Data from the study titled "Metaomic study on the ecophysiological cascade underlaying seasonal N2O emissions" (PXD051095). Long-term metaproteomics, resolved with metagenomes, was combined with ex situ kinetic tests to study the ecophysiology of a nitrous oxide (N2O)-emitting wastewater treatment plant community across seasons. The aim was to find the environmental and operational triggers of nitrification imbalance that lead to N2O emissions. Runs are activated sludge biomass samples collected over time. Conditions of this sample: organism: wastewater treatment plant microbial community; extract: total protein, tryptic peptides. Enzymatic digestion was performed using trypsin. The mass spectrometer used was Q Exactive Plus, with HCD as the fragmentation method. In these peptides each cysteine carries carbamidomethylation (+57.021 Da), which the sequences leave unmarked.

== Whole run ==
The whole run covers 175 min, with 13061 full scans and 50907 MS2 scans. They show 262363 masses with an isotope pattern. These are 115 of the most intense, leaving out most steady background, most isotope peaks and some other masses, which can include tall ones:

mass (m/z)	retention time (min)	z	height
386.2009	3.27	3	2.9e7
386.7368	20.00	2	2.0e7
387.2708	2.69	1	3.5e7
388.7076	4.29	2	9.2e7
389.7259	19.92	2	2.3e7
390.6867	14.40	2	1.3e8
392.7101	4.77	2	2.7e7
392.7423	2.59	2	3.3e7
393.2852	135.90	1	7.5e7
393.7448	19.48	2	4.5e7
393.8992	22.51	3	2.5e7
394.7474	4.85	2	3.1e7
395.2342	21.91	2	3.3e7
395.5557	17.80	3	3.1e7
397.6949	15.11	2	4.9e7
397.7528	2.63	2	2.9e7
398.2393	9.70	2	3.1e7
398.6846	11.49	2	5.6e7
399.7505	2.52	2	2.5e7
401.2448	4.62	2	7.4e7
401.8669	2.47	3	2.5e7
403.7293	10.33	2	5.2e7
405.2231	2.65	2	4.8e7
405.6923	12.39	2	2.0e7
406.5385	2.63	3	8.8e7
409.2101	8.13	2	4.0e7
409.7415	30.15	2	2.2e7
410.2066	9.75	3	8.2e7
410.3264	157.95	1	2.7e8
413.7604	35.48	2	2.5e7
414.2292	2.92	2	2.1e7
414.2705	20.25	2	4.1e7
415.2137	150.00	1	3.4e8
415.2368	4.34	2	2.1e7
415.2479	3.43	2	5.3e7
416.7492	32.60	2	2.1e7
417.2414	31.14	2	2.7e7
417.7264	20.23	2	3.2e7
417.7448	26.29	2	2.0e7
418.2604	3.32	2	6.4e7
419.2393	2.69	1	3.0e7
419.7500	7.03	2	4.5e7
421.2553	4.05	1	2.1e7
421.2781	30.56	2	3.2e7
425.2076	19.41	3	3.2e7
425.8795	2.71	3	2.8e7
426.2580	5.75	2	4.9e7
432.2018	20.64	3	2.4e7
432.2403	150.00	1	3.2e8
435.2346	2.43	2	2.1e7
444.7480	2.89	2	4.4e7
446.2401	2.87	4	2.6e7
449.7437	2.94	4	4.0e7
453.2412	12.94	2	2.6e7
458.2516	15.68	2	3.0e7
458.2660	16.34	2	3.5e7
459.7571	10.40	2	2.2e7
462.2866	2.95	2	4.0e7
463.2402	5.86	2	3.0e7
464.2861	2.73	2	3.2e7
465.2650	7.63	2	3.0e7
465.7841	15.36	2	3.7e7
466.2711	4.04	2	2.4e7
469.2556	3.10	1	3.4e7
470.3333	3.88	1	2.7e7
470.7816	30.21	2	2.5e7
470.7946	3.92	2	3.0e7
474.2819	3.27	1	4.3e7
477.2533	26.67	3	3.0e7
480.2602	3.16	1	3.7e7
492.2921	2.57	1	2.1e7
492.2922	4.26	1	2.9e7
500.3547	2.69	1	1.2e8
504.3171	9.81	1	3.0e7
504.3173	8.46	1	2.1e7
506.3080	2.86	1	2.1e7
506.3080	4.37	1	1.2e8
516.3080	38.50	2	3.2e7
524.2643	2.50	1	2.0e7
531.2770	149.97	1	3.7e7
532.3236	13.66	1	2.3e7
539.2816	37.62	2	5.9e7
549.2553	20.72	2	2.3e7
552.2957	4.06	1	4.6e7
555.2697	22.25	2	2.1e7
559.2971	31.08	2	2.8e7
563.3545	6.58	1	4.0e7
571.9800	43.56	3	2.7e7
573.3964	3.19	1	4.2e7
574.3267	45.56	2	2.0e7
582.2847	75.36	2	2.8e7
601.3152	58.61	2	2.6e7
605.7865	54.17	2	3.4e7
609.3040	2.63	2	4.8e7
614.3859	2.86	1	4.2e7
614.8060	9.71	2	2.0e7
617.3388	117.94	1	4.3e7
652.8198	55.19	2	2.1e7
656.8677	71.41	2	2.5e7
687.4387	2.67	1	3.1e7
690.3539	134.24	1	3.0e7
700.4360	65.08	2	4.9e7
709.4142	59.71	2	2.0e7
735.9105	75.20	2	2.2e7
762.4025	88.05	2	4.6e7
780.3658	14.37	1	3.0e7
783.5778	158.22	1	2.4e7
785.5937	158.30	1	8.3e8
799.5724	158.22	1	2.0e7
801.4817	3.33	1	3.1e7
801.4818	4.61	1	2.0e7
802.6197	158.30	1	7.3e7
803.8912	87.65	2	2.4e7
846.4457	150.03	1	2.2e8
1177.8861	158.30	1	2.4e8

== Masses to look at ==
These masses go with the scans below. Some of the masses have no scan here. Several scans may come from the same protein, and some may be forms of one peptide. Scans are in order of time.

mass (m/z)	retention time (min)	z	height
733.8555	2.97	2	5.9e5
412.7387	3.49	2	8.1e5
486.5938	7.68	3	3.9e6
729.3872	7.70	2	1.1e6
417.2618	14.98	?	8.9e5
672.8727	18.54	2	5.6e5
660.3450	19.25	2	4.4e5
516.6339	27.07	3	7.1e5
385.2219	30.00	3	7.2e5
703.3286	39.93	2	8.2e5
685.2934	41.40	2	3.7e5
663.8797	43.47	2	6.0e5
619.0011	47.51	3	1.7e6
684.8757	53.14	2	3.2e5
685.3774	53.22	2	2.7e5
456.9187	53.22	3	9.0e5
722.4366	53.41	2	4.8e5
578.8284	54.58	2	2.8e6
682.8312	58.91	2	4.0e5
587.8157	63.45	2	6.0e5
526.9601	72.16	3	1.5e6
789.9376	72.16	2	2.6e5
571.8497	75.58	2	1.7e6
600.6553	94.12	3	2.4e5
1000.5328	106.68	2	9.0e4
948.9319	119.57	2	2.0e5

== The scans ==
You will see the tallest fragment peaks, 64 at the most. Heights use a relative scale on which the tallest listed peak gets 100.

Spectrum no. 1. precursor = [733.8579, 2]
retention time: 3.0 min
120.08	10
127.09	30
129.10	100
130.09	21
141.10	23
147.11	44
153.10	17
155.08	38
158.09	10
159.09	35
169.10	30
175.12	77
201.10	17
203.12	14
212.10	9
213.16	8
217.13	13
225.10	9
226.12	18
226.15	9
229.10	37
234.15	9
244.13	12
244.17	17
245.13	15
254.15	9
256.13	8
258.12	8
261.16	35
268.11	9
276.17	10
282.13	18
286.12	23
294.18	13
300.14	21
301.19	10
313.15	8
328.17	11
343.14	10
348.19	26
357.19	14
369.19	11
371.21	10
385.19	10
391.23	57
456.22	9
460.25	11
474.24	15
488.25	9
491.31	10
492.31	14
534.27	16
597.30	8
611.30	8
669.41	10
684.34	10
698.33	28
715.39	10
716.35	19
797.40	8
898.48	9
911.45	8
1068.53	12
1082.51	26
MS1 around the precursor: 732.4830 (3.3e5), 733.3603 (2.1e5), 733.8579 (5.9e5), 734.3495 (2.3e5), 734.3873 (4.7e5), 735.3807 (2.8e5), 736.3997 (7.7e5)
Putative peptide: GPMVGNNVSHANNR
Assignment confidence: fairly confident, 90%
Fragment assignments: 175.12 y1 | 474.24 y4 | 611.30 y5 | 698.33 y6 | 797.40 y7 | 911.45 y8 | 456.22 y8^2 | 1082.51 y10 | 155.08 b2 | 286.12 b3 | 385.19 b4 | 158.09 y1-NH3 | 268.11 b3-H2O | 127.09 a2 | 258.12 a3 | 357.19 a4 | 328.17 int. PMV

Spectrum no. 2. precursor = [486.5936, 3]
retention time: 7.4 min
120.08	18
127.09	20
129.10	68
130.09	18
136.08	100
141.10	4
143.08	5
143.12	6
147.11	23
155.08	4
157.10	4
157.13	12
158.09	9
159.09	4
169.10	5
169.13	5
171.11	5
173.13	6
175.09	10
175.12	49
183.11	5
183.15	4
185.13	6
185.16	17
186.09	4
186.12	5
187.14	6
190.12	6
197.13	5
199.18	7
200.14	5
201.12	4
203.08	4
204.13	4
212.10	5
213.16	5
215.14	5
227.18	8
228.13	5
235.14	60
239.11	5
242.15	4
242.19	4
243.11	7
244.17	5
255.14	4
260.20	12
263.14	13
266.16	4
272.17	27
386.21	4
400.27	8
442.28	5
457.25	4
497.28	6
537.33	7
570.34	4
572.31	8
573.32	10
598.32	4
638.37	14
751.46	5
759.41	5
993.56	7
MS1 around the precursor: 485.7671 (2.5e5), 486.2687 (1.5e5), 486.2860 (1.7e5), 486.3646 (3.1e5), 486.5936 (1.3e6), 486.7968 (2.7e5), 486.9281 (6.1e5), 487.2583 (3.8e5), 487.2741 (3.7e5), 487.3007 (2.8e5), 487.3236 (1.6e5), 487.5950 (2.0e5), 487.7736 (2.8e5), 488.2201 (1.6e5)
Putative peptide: YVAMGGQITHKPR
Assignment confidence: confident, 99%
Fragment assignments: 175.12 y1 | 272.17 y2 | 400.27 y3 | 537.33 y4 | 638.37 y5 | 751.46 y6 | 993.56 y9 | 497.28 y9^2 | 598.32 y11^2 | 263.14 b2 | 158.09 y1-NH3 | 255.14 y2-NH3 | 235.14 a2 | 143.12 int. VA-CO | 171.11 int. VA | 175.09 int. AM-CO | 186.09 int. GQ | 187.14 int. IT-CO | 197.13 int. IT-H2O | 203.08 int. AM | 215.14 int. IT | 239.11 int. TH | 242.15 int. QI | 243.11 int. GGQ | 266.16 int. HK | 136.08 immonium Y

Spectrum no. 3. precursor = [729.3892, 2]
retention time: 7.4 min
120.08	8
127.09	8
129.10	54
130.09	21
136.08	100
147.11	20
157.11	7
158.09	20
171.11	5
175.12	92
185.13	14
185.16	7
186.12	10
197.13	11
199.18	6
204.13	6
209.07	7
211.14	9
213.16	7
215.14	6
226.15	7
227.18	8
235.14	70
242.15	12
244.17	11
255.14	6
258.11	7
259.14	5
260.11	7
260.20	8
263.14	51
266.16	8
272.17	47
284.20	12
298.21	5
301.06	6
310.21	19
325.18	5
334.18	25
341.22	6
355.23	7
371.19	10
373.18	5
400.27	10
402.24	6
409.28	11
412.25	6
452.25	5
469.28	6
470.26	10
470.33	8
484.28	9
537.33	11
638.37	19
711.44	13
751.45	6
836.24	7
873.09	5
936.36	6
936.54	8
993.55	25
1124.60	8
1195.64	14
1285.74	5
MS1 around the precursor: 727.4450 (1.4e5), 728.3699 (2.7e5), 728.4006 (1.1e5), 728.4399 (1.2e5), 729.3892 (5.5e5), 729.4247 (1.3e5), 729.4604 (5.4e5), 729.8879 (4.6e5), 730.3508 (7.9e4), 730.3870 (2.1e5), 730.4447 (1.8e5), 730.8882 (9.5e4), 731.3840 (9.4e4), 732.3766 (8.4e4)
The same neutral mass as scan 2, at another charge and at about the same time. The peaks in common include that scan's b2, y1, y2, y3, y4, y5, y6 and y9.
Putative peptide: YVAMGGQITHKPR
Assignment confidence: confident, 99%
Fragment assignments: 175.12 y1 | 272.17 y2 | 400.27 y3 | 537.33 y4 | 638.37 y5 | 751.45 y6 | 936.54 y8 | 993.55 y9 | 1124.60 y10 | 1195.64 y11 | 263.14 b2 | 334.18 b3 | 157.11 y1-H2O | 158.09 y1-NH3 | 255.14 y2-NH3 | 235.14 a2 | 171.11 int. VA | 197.13 int. IT-H2O | 215.14 int. IT | 226.15 int. KP | 242.15 int. QI | 260.11 int. AMG | 266.16 int. HK | 136.08 immonium Y

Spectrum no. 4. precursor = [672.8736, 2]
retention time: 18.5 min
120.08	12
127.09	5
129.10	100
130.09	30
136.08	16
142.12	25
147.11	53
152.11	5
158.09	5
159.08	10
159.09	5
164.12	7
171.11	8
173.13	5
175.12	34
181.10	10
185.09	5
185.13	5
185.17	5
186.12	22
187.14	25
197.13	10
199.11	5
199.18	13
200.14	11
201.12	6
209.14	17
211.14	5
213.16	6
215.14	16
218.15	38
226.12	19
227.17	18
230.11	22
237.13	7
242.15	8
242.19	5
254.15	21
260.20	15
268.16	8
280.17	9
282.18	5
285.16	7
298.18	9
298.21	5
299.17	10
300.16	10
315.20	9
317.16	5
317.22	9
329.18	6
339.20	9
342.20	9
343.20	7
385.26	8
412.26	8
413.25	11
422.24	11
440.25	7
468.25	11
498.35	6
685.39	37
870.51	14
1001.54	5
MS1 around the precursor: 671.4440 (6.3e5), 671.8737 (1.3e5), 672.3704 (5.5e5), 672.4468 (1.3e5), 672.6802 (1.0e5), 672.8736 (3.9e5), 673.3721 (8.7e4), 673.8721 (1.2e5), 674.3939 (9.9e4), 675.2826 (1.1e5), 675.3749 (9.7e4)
Putative peptide: ITGAMGKPQLEAK selected as M+1
Assignment confidence: confident, 99%
Fragment assignments: 147.11 y1 | 218.15 y2 | 685.39 y6 | 870.51 y8 | 1001.54 y9 | 215.14 b2 | 343.20 b4 | 129.10 y1-H2O | 130.09 y1-NH3 | 200.14 y2-H2O | 201.12 y2-NH3 | 329.18 y3-H2O | 197.13 b2-H2O | 254.15 b3-H2O | 187.14 a2 | 315.20 a4 | 230.11 int. TGA | 317.16 int. MGK | 339.20 int. PQL | 468.25 int. PQLE

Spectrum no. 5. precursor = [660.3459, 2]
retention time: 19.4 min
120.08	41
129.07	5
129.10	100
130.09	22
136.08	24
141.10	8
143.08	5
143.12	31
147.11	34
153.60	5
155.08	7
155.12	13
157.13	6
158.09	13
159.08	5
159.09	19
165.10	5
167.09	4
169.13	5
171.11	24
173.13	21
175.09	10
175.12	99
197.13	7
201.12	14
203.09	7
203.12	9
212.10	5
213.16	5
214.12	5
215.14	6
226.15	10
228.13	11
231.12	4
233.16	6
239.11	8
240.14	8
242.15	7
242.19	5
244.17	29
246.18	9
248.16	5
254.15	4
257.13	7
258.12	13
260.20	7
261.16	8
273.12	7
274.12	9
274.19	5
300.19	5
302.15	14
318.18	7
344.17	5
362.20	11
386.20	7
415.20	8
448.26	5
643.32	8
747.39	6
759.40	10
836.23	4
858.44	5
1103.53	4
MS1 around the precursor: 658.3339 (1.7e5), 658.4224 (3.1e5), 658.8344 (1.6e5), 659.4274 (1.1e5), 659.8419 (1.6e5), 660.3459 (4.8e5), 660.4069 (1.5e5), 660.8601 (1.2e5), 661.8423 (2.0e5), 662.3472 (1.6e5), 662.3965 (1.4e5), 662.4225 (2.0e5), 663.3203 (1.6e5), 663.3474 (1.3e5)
Putative peptide: AVMAAQGSQLTNK selected as M+1
Assignment confidence: confident, 99%
Fragment assignments: 147.11 y1 | 261.16 y2 | 362.20 y3 | 747.39 y7 | 171.11 b2 | 302.15 b3 | 129.10 y1-H2O | 130.09 y1-NH3 | 858.44 y8-NH3 | 143.12 a2

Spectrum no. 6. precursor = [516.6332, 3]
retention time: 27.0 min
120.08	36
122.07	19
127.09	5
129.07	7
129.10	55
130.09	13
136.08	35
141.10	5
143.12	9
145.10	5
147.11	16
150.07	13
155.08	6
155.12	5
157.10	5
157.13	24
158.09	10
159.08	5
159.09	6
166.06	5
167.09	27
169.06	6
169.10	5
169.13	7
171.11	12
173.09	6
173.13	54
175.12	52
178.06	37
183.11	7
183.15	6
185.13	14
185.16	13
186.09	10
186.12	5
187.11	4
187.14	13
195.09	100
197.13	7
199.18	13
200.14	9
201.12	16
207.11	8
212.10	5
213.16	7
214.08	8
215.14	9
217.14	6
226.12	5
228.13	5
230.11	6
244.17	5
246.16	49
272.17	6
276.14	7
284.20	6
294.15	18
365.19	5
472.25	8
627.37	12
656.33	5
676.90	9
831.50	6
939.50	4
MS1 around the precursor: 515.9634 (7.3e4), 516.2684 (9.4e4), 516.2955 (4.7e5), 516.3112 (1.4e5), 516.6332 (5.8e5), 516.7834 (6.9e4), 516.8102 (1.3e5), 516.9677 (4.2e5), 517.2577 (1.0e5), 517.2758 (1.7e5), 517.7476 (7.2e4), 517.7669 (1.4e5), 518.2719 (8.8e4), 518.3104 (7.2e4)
Putative peptide: GHVAIITINRPEAR selected as M+1
Assignment confidence: fairly confident, 85%
Fragment assignments: 175.12 y1 | 246.16 y2 | 472.25 y4 | 627.37 y11^2 | 676.90 y12^2 | 195.09 b2 | 294.15 b3 | 365.19 b4 | 158.09 y1-NH3 | 939.50 y8-NH3 | 276.14 b3-H2O | 167.09 a2 | 284.20 int. VAI

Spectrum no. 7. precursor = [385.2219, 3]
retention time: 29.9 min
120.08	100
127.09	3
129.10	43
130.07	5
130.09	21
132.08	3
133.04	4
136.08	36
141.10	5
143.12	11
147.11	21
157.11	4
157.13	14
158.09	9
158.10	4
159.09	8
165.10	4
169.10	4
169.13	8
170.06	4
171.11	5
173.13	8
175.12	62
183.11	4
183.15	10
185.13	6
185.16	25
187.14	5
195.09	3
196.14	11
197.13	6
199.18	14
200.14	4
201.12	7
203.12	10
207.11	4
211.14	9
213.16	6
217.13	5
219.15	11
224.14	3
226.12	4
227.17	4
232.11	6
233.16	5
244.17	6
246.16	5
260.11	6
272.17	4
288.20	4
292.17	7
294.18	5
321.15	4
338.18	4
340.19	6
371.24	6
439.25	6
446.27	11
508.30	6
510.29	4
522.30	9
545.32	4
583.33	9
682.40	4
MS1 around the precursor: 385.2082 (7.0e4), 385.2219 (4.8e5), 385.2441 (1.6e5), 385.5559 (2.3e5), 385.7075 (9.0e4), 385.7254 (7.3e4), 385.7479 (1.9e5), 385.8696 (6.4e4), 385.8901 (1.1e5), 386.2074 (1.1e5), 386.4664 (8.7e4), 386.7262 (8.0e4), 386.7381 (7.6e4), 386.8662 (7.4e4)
Putative peptide: VLVCVHGLTR
Assignment confidence: fairly confident, 95%
Fragment assignments: 175.12 y1 | 446.27 y4 | 583.33 y5 | 292.17 y5^2 | 682.40 y6 | 213.16 b2 | 157.11 y1-H2O | 158.09 y1-NH3 | 371.24 y3-H2O | 185.16 a2 | 133.04 immonium C(cam)

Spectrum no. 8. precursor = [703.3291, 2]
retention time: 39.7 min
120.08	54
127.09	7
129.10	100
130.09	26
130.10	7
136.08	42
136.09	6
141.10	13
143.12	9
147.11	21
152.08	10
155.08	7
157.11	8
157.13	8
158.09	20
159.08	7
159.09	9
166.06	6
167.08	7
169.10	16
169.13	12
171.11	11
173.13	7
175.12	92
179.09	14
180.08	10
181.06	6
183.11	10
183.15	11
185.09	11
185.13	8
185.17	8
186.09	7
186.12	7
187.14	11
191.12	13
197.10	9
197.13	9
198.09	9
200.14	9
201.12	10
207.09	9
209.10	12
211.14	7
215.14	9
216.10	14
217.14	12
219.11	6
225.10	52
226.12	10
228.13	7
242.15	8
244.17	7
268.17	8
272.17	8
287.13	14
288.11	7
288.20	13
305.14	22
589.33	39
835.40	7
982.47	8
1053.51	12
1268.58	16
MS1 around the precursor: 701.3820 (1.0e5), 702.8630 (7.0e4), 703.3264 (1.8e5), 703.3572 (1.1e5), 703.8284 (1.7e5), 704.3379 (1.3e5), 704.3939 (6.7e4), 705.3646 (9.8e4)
Putative peptide: none found

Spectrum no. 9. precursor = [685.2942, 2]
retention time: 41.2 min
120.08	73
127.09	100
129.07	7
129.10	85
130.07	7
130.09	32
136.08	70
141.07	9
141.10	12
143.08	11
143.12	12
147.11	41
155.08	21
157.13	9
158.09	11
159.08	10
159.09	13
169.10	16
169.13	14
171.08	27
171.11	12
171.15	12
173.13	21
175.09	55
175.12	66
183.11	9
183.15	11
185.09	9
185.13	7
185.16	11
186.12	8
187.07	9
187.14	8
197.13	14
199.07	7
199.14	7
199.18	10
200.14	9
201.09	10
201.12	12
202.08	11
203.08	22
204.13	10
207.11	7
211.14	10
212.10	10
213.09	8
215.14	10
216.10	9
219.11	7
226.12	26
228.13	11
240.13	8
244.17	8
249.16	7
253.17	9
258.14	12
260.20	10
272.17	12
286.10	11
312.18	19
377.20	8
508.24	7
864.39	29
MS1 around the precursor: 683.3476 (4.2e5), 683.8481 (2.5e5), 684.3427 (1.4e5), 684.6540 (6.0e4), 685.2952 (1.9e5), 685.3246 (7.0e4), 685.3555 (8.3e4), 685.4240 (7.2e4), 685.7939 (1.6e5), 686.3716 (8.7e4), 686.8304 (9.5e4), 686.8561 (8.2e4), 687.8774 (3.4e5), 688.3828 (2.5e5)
Putative peptide: AMSTDPGAMMTEK
Assignment confidence: fairly confident, 90%
Fragment assignments: 147.11 y1 | 377.20 y3 | 508.24 y4 | 864.39 y8 | 203.08 b2 | 129.10 y1-H2O | 130.09 y1-NH3 | 258.14 y2-H2O | 175.09 a2

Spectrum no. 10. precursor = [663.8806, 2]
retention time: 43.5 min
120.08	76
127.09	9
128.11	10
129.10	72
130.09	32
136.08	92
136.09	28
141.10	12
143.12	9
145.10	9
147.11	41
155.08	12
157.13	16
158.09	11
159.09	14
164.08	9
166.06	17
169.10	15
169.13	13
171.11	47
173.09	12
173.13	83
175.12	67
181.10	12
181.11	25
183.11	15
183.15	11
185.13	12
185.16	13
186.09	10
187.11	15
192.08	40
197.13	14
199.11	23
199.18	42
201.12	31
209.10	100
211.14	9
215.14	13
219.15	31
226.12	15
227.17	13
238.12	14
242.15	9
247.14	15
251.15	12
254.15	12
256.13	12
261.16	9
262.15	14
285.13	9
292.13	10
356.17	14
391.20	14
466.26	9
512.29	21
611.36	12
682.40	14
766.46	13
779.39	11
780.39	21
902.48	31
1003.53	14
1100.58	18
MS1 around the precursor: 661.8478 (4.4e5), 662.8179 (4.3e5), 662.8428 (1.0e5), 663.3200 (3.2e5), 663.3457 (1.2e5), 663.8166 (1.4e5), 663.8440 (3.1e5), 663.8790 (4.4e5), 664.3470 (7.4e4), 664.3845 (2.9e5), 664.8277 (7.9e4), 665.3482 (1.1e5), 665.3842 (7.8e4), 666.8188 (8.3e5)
Putative peptide: ILPTGYAVHISR
Assignment confidence: confident, 99%
Fragment assignments: 175.12 y1 | 262.15 y2 | 512.29 y4 | 611.36 y5 | 682.40 y6 | 902.48 y8 | 1003.53 y9 | 1100.58 y10 | 227.17 b2 | 158.09 y1-NH3 | 199.18 a2 | 238.12 int. PTG-H2O | 256.13 int. PTG | 292.13 int. GYA | 391.20 int. GYAV | 136.08 immonium Y

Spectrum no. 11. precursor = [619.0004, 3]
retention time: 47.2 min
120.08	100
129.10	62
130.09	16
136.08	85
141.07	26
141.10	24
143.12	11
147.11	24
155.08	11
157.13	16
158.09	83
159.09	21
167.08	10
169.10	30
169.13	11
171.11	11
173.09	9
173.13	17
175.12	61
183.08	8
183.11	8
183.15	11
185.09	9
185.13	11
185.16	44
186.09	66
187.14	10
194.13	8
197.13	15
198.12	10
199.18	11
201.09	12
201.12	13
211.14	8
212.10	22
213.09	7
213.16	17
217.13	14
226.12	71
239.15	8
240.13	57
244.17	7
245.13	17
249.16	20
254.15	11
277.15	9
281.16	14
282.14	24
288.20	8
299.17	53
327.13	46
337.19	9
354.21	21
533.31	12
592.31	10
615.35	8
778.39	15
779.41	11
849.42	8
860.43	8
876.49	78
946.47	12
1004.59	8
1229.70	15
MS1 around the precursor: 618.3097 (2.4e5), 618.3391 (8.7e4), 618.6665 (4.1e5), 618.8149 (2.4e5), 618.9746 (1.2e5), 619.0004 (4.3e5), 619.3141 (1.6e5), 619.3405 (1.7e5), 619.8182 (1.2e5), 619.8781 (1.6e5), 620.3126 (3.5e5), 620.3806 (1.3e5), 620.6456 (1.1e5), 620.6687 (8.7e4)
Putative peptide: NAIPNDPQKPFVTSGIR selected as M+1
Assignment confidence: confident, 98%
Fragment assignments: 175.12 y1 | 288.20 y2 | 533.31 y5 | 876.49 y8 | 1004.59 y9 | 1229.70 y11 | 615.35 y11^2 | 186.09 b2 | 299.17 b3 | 281.16 b3-H2O | 282.14 b3-NH3 | 158.09 a2 | 327.13 int. PND | 354.21 int. PQK | 120.08 immonium F

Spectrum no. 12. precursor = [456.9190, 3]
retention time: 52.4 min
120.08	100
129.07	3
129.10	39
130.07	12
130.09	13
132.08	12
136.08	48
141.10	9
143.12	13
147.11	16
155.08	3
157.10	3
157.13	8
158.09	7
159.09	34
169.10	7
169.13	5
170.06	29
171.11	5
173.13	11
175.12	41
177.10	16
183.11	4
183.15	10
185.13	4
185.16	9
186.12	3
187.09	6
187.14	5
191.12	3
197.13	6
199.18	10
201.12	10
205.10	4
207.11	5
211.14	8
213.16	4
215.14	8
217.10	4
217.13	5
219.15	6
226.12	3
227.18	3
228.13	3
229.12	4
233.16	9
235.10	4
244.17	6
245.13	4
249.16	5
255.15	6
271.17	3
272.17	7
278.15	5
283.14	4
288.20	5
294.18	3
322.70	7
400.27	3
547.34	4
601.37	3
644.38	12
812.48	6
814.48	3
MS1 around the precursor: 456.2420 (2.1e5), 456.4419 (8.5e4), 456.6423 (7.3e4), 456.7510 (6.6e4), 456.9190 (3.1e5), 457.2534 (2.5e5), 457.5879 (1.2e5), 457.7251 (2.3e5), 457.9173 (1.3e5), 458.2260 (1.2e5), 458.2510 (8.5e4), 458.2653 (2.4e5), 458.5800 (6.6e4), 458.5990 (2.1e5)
Putative peptide: WQEIPAPFKPR
Assignment confidence: confident, 99%
Fragment assignments: 175.12 y1 | 272.17 y2 | 400.27 y3 | 547.34 y4 | 644.38 y5 | 322.70 y5^2 | 812.48 y7 | 158.09 y1-NH3 | 255.15 y2-NH3 | 120.08 immonium F | 159.09 immonium W

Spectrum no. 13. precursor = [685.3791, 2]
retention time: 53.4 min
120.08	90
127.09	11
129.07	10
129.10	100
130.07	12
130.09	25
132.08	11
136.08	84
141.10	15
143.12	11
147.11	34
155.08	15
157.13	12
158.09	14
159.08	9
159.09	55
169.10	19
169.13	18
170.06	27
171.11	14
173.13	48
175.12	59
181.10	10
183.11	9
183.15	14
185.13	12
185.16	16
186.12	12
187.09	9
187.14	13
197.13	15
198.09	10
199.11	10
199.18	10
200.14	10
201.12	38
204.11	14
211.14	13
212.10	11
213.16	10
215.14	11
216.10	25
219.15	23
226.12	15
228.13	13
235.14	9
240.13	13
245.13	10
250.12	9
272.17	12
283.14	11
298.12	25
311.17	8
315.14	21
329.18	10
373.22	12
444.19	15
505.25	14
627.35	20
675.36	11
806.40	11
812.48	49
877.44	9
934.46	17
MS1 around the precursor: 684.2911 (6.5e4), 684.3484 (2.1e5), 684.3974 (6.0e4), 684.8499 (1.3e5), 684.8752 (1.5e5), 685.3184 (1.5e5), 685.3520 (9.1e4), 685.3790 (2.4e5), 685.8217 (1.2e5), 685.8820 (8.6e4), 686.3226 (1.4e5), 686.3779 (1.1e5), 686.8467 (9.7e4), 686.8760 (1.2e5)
Putative peptide: WQEIPAPFKPR selected as M+1
Assignment confidence: confident, 98%
Fragment assignments: 175.12 y1 | 272.17 y2 | 812.48 y7 | 315.14 b2 | 444.19 b3 | 158.09 y1-NH3 | 298.12 b2-NH3 | 373.22 int. PFK | 120.08 immonium F | 159.09 immonium W

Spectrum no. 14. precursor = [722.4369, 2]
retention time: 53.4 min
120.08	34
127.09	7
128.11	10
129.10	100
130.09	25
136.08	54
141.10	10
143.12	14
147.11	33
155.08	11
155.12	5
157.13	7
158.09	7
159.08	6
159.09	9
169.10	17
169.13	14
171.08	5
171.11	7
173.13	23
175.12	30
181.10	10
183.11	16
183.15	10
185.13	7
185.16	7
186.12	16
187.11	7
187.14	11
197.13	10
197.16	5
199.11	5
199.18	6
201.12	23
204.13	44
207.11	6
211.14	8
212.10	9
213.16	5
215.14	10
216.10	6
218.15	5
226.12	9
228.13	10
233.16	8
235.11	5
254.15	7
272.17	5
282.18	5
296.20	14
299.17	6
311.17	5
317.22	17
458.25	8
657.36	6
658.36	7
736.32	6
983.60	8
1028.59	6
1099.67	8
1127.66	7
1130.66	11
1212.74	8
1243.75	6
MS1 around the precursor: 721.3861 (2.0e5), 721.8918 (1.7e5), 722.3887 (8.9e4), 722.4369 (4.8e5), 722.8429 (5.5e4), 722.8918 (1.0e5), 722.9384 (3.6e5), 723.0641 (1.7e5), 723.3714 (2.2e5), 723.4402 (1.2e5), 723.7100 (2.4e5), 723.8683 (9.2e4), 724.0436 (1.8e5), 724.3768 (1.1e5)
Putative peptide: VTIFSARPGVVIGK
Assignment confidence: confident, 99%
Fragment assignments: 147.11 y1 | 204.13 y2 | 317.22 y3 | 983.60 y10 | 1130.66 y11 | 1243.75 y12 | 201.12 b2 | 1028.59 b10 | 1127.66 b11 | 129.10 y1-H2O | 130.09 y1-NH3 | 186.12 y2-H2O | 187.11 y2-NH3 | 183.11 b2-H2O | 296.20 b3-H2O | 173.13 a2 | 1099.67 a11 | 254.15 int. PGV | 120.08 immonium F

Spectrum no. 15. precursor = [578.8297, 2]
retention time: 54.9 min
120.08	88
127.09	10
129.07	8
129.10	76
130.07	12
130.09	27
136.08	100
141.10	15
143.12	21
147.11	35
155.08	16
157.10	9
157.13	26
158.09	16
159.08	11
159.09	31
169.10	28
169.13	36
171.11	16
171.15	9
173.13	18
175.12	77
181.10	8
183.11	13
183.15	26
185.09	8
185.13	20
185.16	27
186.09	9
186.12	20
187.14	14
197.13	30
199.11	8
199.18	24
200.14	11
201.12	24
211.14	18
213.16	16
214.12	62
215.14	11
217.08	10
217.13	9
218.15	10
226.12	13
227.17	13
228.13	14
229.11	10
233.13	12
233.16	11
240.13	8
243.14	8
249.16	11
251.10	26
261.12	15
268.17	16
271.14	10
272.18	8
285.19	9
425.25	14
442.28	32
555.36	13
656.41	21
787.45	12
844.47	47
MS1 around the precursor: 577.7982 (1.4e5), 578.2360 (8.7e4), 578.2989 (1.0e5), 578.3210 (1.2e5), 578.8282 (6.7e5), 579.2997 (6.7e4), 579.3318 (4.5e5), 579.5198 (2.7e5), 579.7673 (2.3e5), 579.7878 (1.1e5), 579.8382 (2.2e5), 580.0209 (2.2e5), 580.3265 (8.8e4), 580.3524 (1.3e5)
Putative peptide: GGVVGMTLPVAR
Assignment confidence: confident, 99%
Fragment assignments: 175.12 y1 | 442.28 y4 | 555.36 y5 | 656.41 y6 | 787.45 y7 | 844.47 y8 | 214.12 b3 | 158.09 y1-NH3 | 425.25 y4-NH3 | 186.12 a3 | 268.17 int. PVA

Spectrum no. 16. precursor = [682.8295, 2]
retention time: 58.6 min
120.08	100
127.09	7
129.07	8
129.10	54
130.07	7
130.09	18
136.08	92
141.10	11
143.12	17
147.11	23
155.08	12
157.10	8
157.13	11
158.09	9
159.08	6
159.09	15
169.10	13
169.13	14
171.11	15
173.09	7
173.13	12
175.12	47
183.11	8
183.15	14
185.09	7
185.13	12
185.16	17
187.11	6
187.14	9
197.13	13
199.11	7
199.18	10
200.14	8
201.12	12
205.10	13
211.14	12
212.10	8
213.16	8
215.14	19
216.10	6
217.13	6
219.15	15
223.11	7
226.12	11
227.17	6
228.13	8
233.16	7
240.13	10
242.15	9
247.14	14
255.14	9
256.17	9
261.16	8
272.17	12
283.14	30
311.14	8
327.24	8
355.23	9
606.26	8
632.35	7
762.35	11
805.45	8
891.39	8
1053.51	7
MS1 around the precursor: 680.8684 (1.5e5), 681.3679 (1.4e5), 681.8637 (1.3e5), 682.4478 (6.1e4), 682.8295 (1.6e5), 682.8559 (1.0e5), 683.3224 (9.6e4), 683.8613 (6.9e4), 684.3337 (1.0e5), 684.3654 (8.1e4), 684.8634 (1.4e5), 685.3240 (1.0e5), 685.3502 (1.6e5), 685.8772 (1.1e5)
Putative peptide: FGVGLEGVAACER
Assignment confidence: leaning, 70%
Fragment assignments: 175.12 y1 | 606.26 y5 | 762.35 y7 | 891.39 y8 | 205.10 b2 | 158.09 y1-NH3 | 228.13 int. GVA | 242.15 int. VAA | 120.08 immonium F

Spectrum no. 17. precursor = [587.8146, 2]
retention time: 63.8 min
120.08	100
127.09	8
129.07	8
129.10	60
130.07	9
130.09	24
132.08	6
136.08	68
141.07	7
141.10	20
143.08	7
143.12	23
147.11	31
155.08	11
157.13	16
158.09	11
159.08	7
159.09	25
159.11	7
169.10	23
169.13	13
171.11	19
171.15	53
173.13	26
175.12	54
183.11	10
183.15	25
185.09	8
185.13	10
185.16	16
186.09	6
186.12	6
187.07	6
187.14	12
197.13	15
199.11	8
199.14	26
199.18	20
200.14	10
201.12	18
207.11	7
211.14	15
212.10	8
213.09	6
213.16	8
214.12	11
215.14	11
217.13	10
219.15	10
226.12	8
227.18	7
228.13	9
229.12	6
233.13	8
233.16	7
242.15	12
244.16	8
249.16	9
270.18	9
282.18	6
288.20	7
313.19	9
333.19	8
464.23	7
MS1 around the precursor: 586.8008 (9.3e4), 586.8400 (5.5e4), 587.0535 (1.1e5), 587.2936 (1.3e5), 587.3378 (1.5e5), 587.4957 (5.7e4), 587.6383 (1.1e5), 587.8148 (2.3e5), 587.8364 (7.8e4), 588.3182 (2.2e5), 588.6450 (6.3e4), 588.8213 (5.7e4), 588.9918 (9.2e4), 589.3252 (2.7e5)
Putative peptide: VVAAAVAEMWK
Assignment confidence: fairly confident, 95%
Fragment assignments: 147.11 y1 | 333.19 y2 | 199.14 b2 | 270.18 b3 | 129.10 y1-H2O | 130.09 y1-NH3 | 171.15 a2 | 159.09 immonium W

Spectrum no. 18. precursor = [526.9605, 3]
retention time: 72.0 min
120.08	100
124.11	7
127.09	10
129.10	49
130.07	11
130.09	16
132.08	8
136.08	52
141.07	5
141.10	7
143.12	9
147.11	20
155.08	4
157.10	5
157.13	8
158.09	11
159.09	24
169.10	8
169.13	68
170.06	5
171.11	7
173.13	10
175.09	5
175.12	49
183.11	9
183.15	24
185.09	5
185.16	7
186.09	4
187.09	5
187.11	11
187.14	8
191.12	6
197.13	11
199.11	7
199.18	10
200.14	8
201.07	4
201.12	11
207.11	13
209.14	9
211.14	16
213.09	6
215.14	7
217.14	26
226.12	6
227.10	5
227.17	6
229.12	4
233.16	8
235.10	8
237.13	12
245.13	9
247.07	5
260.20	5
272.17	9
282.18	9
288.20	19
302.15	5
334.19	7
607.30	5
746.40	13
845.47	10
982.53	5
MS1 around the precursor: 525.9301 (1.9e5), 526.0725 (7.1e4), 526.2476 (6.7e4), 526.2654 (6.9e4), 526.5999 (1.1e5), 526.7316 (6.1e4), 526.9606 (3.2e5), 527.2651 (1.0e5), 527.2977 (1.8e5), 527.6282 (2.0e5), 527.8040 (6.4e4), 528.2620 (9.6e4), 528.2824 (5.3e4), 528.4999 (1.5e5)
Putative peptide: IMGVPVHVSIEEIR
Assignment confidence: confident, 99%
Fragment assignments: 175.12 y1 | 288.20 y2 | 746.40 y6 | 845.47 y7 | 982.53 y8 | 245.13 b2 | 302.15 b3 | 158.09 y1-NH3 | 217.14 a2

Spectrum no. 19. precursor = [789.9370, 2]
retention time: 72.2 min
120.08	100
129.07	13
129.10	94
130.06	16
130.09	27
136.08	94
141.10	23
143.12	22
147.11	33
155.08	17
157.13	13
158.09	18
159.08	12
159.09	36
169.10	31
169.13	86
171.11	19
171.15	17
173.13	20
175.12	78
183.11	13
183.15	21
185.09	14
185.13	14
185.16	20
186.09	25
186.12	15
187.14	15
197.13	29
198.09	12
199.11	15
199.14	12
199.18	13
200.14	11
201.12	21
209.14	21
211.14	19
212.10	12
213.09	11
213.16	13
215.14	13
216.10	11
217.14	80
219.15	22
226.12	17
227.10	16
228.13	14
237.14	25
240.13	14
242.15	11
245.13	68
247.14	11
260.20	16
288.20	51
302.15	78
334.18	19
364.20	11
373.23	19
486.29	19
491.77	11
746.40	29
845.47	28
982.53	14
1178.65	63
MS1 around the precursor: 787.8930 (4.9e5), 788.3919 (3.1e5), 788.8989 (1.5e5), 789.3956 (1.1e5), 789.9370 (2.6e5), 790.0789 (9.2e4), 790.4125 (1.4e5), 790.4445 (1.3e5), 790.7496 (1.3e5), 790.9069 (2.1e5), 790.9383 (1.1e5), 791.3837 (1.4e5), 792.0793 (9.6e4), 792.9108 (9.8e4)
Same neutral mass as scan 18, at another charge and at about the same time. Shared peaks include scan 18's b2, b3, y1, y2, y6, y7 and y8.
Putative peptide: IMGVPVHVSIEEIR
Assignment confidence: confident, 99%
Fragment assignments: 175.12 y1 | 288.20 y2 | 746.40 y6 | 845.47 y7 | 982.53 y8 | 491.77 y8^2 | 1178.65 y10 | 245.13 b2 | 302.15 b3 | 158.09 y1-NH3 | 217.14 a2 | 334.18 int. PVH

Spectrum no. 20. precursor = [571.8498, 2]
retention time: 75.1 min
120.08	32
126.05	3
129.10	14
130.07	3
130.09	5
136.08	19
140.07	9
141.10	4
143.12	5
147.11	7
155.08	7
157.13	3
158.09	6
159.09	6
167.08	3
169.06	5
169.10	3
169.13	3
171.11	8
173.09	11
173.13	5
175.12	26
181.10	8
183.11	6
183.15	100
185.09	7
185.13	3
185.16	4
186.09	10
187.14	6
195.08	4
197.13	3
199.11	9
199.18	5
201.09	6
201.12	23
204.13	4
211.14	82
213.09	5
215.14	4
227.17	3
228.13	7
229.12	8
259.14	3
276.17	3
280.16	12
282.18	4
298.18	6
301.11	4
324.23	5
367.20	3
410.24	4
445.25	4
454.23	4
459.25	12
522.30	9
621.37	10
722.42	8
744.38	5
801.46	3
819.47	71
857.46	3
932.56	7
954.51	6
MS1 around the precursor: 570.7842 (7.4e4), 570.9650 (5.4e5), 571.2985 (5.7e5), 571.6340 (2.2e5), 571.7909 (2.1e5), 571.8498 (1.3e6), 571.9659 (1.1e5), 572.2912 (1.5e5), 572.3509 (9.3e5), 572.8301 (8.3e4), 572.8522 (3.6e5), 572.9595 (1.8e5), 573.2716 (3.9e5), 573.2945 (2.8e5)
Putative peptide: LPIPTVFVTR
Assignment confidence: confident, 99%
Fragment assignments: 175.12 y1 | 276.17 y2 | 522.30 y4 | 621.37 y5 | 722.42 y6 | 819.47 y7 | 410.24 y7^2 | 932.56 y8 | 211.14 b2 | 324.23 b3 | 158.09 y1-NH3 | 259.14 y2-NH3 | 801.46 y7-H2O | 183.15 a2 | 171.11 int. PT-CO | 173.13 int. TV-CO | 181.10 int. PT-H2O | 183.11 int. TV-H2O | 199.11 int. PT | 201.12 int. TV | 280.16 int. PTV-H2O | 298.18 int. PTV | 445.25 int. PTVF | 120.08 immonium F

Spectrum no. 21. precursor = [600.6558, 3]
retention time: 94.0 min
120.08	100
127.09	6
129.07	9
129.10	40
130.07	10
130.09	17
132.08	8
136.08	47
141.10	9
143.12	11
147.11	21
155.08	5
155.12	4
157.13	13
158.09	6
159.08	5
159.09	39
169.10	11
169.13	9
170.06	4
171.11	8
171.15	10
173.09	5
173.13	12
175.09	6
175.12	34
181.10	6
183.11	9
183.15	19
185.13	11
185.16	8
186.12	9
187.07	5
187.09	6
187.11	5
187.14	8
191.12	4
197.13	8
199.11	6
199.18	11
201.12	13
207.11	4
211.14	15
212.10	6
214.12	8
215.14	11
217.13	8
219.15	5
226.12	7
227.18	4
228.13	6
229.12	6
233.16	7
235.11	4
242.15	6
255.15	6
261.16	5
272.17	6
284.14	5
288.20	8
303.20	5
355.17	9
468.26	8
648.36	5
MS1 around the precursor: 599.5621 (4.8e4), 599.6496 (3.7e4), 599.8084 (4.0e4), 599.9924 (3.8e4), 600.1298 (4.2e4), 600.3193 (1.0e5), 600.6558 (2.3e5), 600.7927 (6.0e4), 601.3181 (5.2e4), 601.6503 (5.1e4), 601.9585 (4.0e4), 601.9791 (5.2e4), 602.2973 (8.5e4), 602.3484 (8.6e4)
Putative peptide: LPWAPTQVNVENFGVK selected as M+1
Assignment confidence: tentative, 50%
Fragment assignments: 147.11 y1 | 303.20 y3 | 211.14 b2 | 468.26 b4 | 129.10 y1-H2O | 130.09 y1-NH3 | 648.36 b6-H2O | 183.15 a2 | 355.17 int. PWA | 120.08 immonium F | 159.09 immonium W

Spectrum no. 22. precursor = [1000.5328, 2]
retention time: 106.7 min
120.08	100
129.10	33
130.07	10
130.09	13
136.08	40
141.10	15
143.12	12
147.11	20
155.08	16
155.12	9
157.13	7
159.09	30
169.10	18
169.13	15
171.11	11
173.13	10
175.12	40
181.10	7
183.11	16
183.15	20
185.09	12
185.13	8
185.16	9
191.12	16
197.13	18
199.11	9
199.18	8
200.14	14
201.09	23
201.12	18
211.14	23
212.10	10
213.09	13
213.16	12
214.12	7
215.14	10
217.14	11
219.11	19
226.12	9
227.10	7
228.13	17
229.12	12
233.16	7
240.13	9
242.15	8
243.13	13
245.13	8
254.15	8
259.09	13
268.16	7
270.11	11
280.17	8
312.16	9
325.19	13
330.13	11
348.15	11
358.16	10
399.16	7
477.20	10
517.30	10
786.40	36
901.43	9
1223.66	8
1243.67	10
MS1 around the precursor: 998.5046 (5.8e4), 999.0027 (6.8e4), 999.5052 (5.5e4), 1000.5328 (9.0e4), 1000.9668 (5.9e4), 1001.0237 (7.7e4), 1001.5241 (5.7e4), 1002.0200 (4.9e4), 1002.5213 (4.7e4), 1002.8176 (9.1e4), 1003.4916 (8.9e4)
Putative peptide: FAEEVLSPLNIPGDLEGAK selected as M+1
Assignment confidence: leaning, 75%
Fragment assignments: 147.11 y1 | 517.30 y5 | 786.40 y8 | 1223.66 y12 | 219.11 b2 | 348.15 b3 | 477.20 b4 | 129.10 y1-H2O | 130.09 y1-NH3 | 200.14 y2-H2O | 201.12 y2-NH3 | 191.12 a2 | 268.16 int. IPG | 270.11 int. PGD | 325.19 int. PLN | 330.13 int. AEE | 358.16 int. EEV | 120.08 immonium F

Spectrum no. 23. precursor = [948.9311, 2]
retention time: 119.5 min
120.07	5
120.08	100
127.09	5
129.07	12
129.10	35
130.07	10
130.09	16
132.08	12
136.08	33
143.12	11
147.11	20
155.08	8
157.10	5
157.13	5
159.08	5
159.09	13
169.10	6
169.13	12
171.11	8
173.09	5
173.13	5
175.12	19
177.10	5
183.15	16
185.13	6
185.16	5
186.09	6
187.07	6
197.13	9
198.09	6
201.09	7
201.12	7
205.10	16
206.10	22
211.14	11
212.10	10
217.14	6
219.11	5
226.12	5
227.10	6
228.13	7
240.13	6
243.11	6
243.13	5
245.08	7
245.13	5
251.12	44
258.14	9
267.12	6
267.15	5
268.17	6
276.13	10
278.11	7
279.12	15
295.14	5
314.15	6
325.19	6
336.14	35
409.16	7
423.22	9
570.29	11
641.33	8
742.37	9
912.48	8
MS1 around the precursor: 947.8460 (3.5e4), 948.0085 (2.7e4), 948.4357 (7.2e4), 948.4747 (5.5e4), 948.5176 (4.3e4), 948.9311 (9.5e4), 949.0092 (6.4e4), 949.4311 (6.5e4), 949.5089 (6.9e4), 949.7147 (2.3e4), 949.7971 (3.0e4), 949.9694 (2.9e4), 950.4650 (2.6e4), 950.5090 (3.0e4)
Putative peptide: MFGAEDFGEGLTAFFEK selected as M+1
Assignment confidence: confident, 99%
Fragment assignments: 147.11 y1 | 423.22 y3 | 570.29 y4 | 641.33 y5 | 742.37 y6 | 912.48 y8 | 279.12 b2 | 336.14 b3 | 129.10 y1-H2O | 130.09 y1-NH3 | 258.14 y2-H2O | 251.12 a2 | 276.13 int. FGA | 120.08 immonium F

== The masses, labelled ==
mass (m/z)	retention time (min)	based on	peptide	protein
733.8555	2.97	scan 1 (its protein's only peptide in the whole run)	GPMVGNNVSHANNR	rpmB (rests on one peptide)
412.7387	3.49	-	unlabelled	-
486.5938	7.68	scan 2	YVAMGGQITHKPR	Putative Cytochrome c (Modular protein) (D8PI95)
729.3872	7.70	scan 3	YVAMGGQITHKPR	Putative Cytochrome c (Modular protein) (D8PI95)
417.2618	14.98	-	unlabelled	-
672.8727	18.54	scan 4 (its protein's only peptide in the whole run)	ITGAMGKPQLEAK selected as M+1	trxA (rests on one peptide)
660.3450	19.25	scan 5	AVMAAQGSQLTNK selected as M+1	glyA2
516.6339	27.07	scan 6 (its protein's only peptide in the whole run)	GHVAIITINRPEAR selected as M+1	Putative 3-hydroxybutyryl-CoA dehydratase (R4Z1A1) (rests on one peptide)
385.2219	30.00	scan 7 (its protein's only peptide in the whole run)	VLVCVHGLTR	Alpha/beta hydrolase (A0A6A7RPJ6) (rests on one peptide)
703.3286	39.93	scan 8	unlabelled	-
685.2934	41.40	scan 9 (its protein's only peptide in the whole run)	AMSTDPGAMMTEK	Putative 3-hydroxybutyryl-CoA dehydratase (R4Z1A1) (rests on one peptide)
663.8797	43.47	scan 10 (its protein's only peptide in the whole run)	ILPTGYAVHISR	Nitrite reductase (A0ABX1U2H9) (rests on one peptide)
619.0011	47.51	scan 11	NAIPNDPQKPFVTSGIR selected as M+1	glyA2
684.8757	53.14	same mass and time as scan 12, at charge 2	WQEIPAPFKPR	Putative Cytochrome c (Modular protein) (D8PI95)
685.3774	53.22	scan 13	WQEIPAPFKPR selected as M+1	Putative Cytochrome c (Modular protein) (D8PI95)
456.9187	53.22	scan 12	WQEIPAPFKPR	Putative Cytochrome c (Modular protein) (D8PI95)
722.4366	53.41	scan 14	VTIFSARPGVVIGK	rpsC
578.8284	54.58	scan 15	GGVVGMTLPVAR	Putative short-chain dehydrogenase/reductase SDR (R4YYK4)
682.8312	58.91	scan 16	FGVGLEGVAACER (uncertain)	Acyl-CoA dehydrogenase (A0ABX1TVH6), if the peptide is right
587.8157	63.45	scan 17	VVAAAVAEMWK	a variant or close relative of Acyl-CoA dehydrogenase (A0ABX1TVH6)
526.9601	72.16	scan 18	IMGVPVHVSIEEIR	rpsC
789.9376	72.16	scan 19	IMGVPVHVSIEEIR	rpsC
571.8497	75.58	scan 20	LPIPTVFVTR	rplP
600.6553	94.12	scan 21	LPWAPTQVNVENFGVK selected as M+1 (uncertain)	Putative Cytochrome c (Modular protein) (D8PI95), if the peptide is right
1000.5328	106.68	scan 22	FAEEVLSPLNIPGDLEGAK selected as M+1 (uncertain)	Acyl-CoA dehydrogenase (A0ABX1TVH6), if the peptide is right
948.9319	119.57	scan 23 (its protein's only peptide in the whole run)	MFGAEDFGEGLTAFFEK selected as M+1	Putative 3-hydroxybutyryl-CoA dehydratase (R4Z1A1) (rests on one peptide)

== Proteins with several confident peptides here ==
- Scans 2, 3, 12 and 13: 2 peptides of Putative Cytochrome c (Modular protein) (NIDE3293, D8PI95, Nitrospira defluvii). These scans cover residues 336-348 and 435-445 of its 594 residues. Scan 21 may belong here too.
- Scans 5 and 11: 2 peptides of Serine hydroxymethyltransferase (glyA2, A0A080M1E0, Candidatus Accumulibacter). These scans cover residues 44-56 and 347-363 of its 421 residues.
- Scans 6, 9 and 23: 3 peptides of Putative 3-hydroxybutyryl-CoA dehydratase (BN381_400021, R4Z1A1, Candidatus Neomicrothrix). These scans cover residues 24-37, 85-97 and 249-265 of its 273 residues.
- Scans 14, 18 and 19: 2 peptides of Small ribosomal subunit protein uS3 (rpsC, A0ABX1TXF7, Candidatus Accumulibacter). These scans cover residues 66-79 and 94-107 of its 283 residues.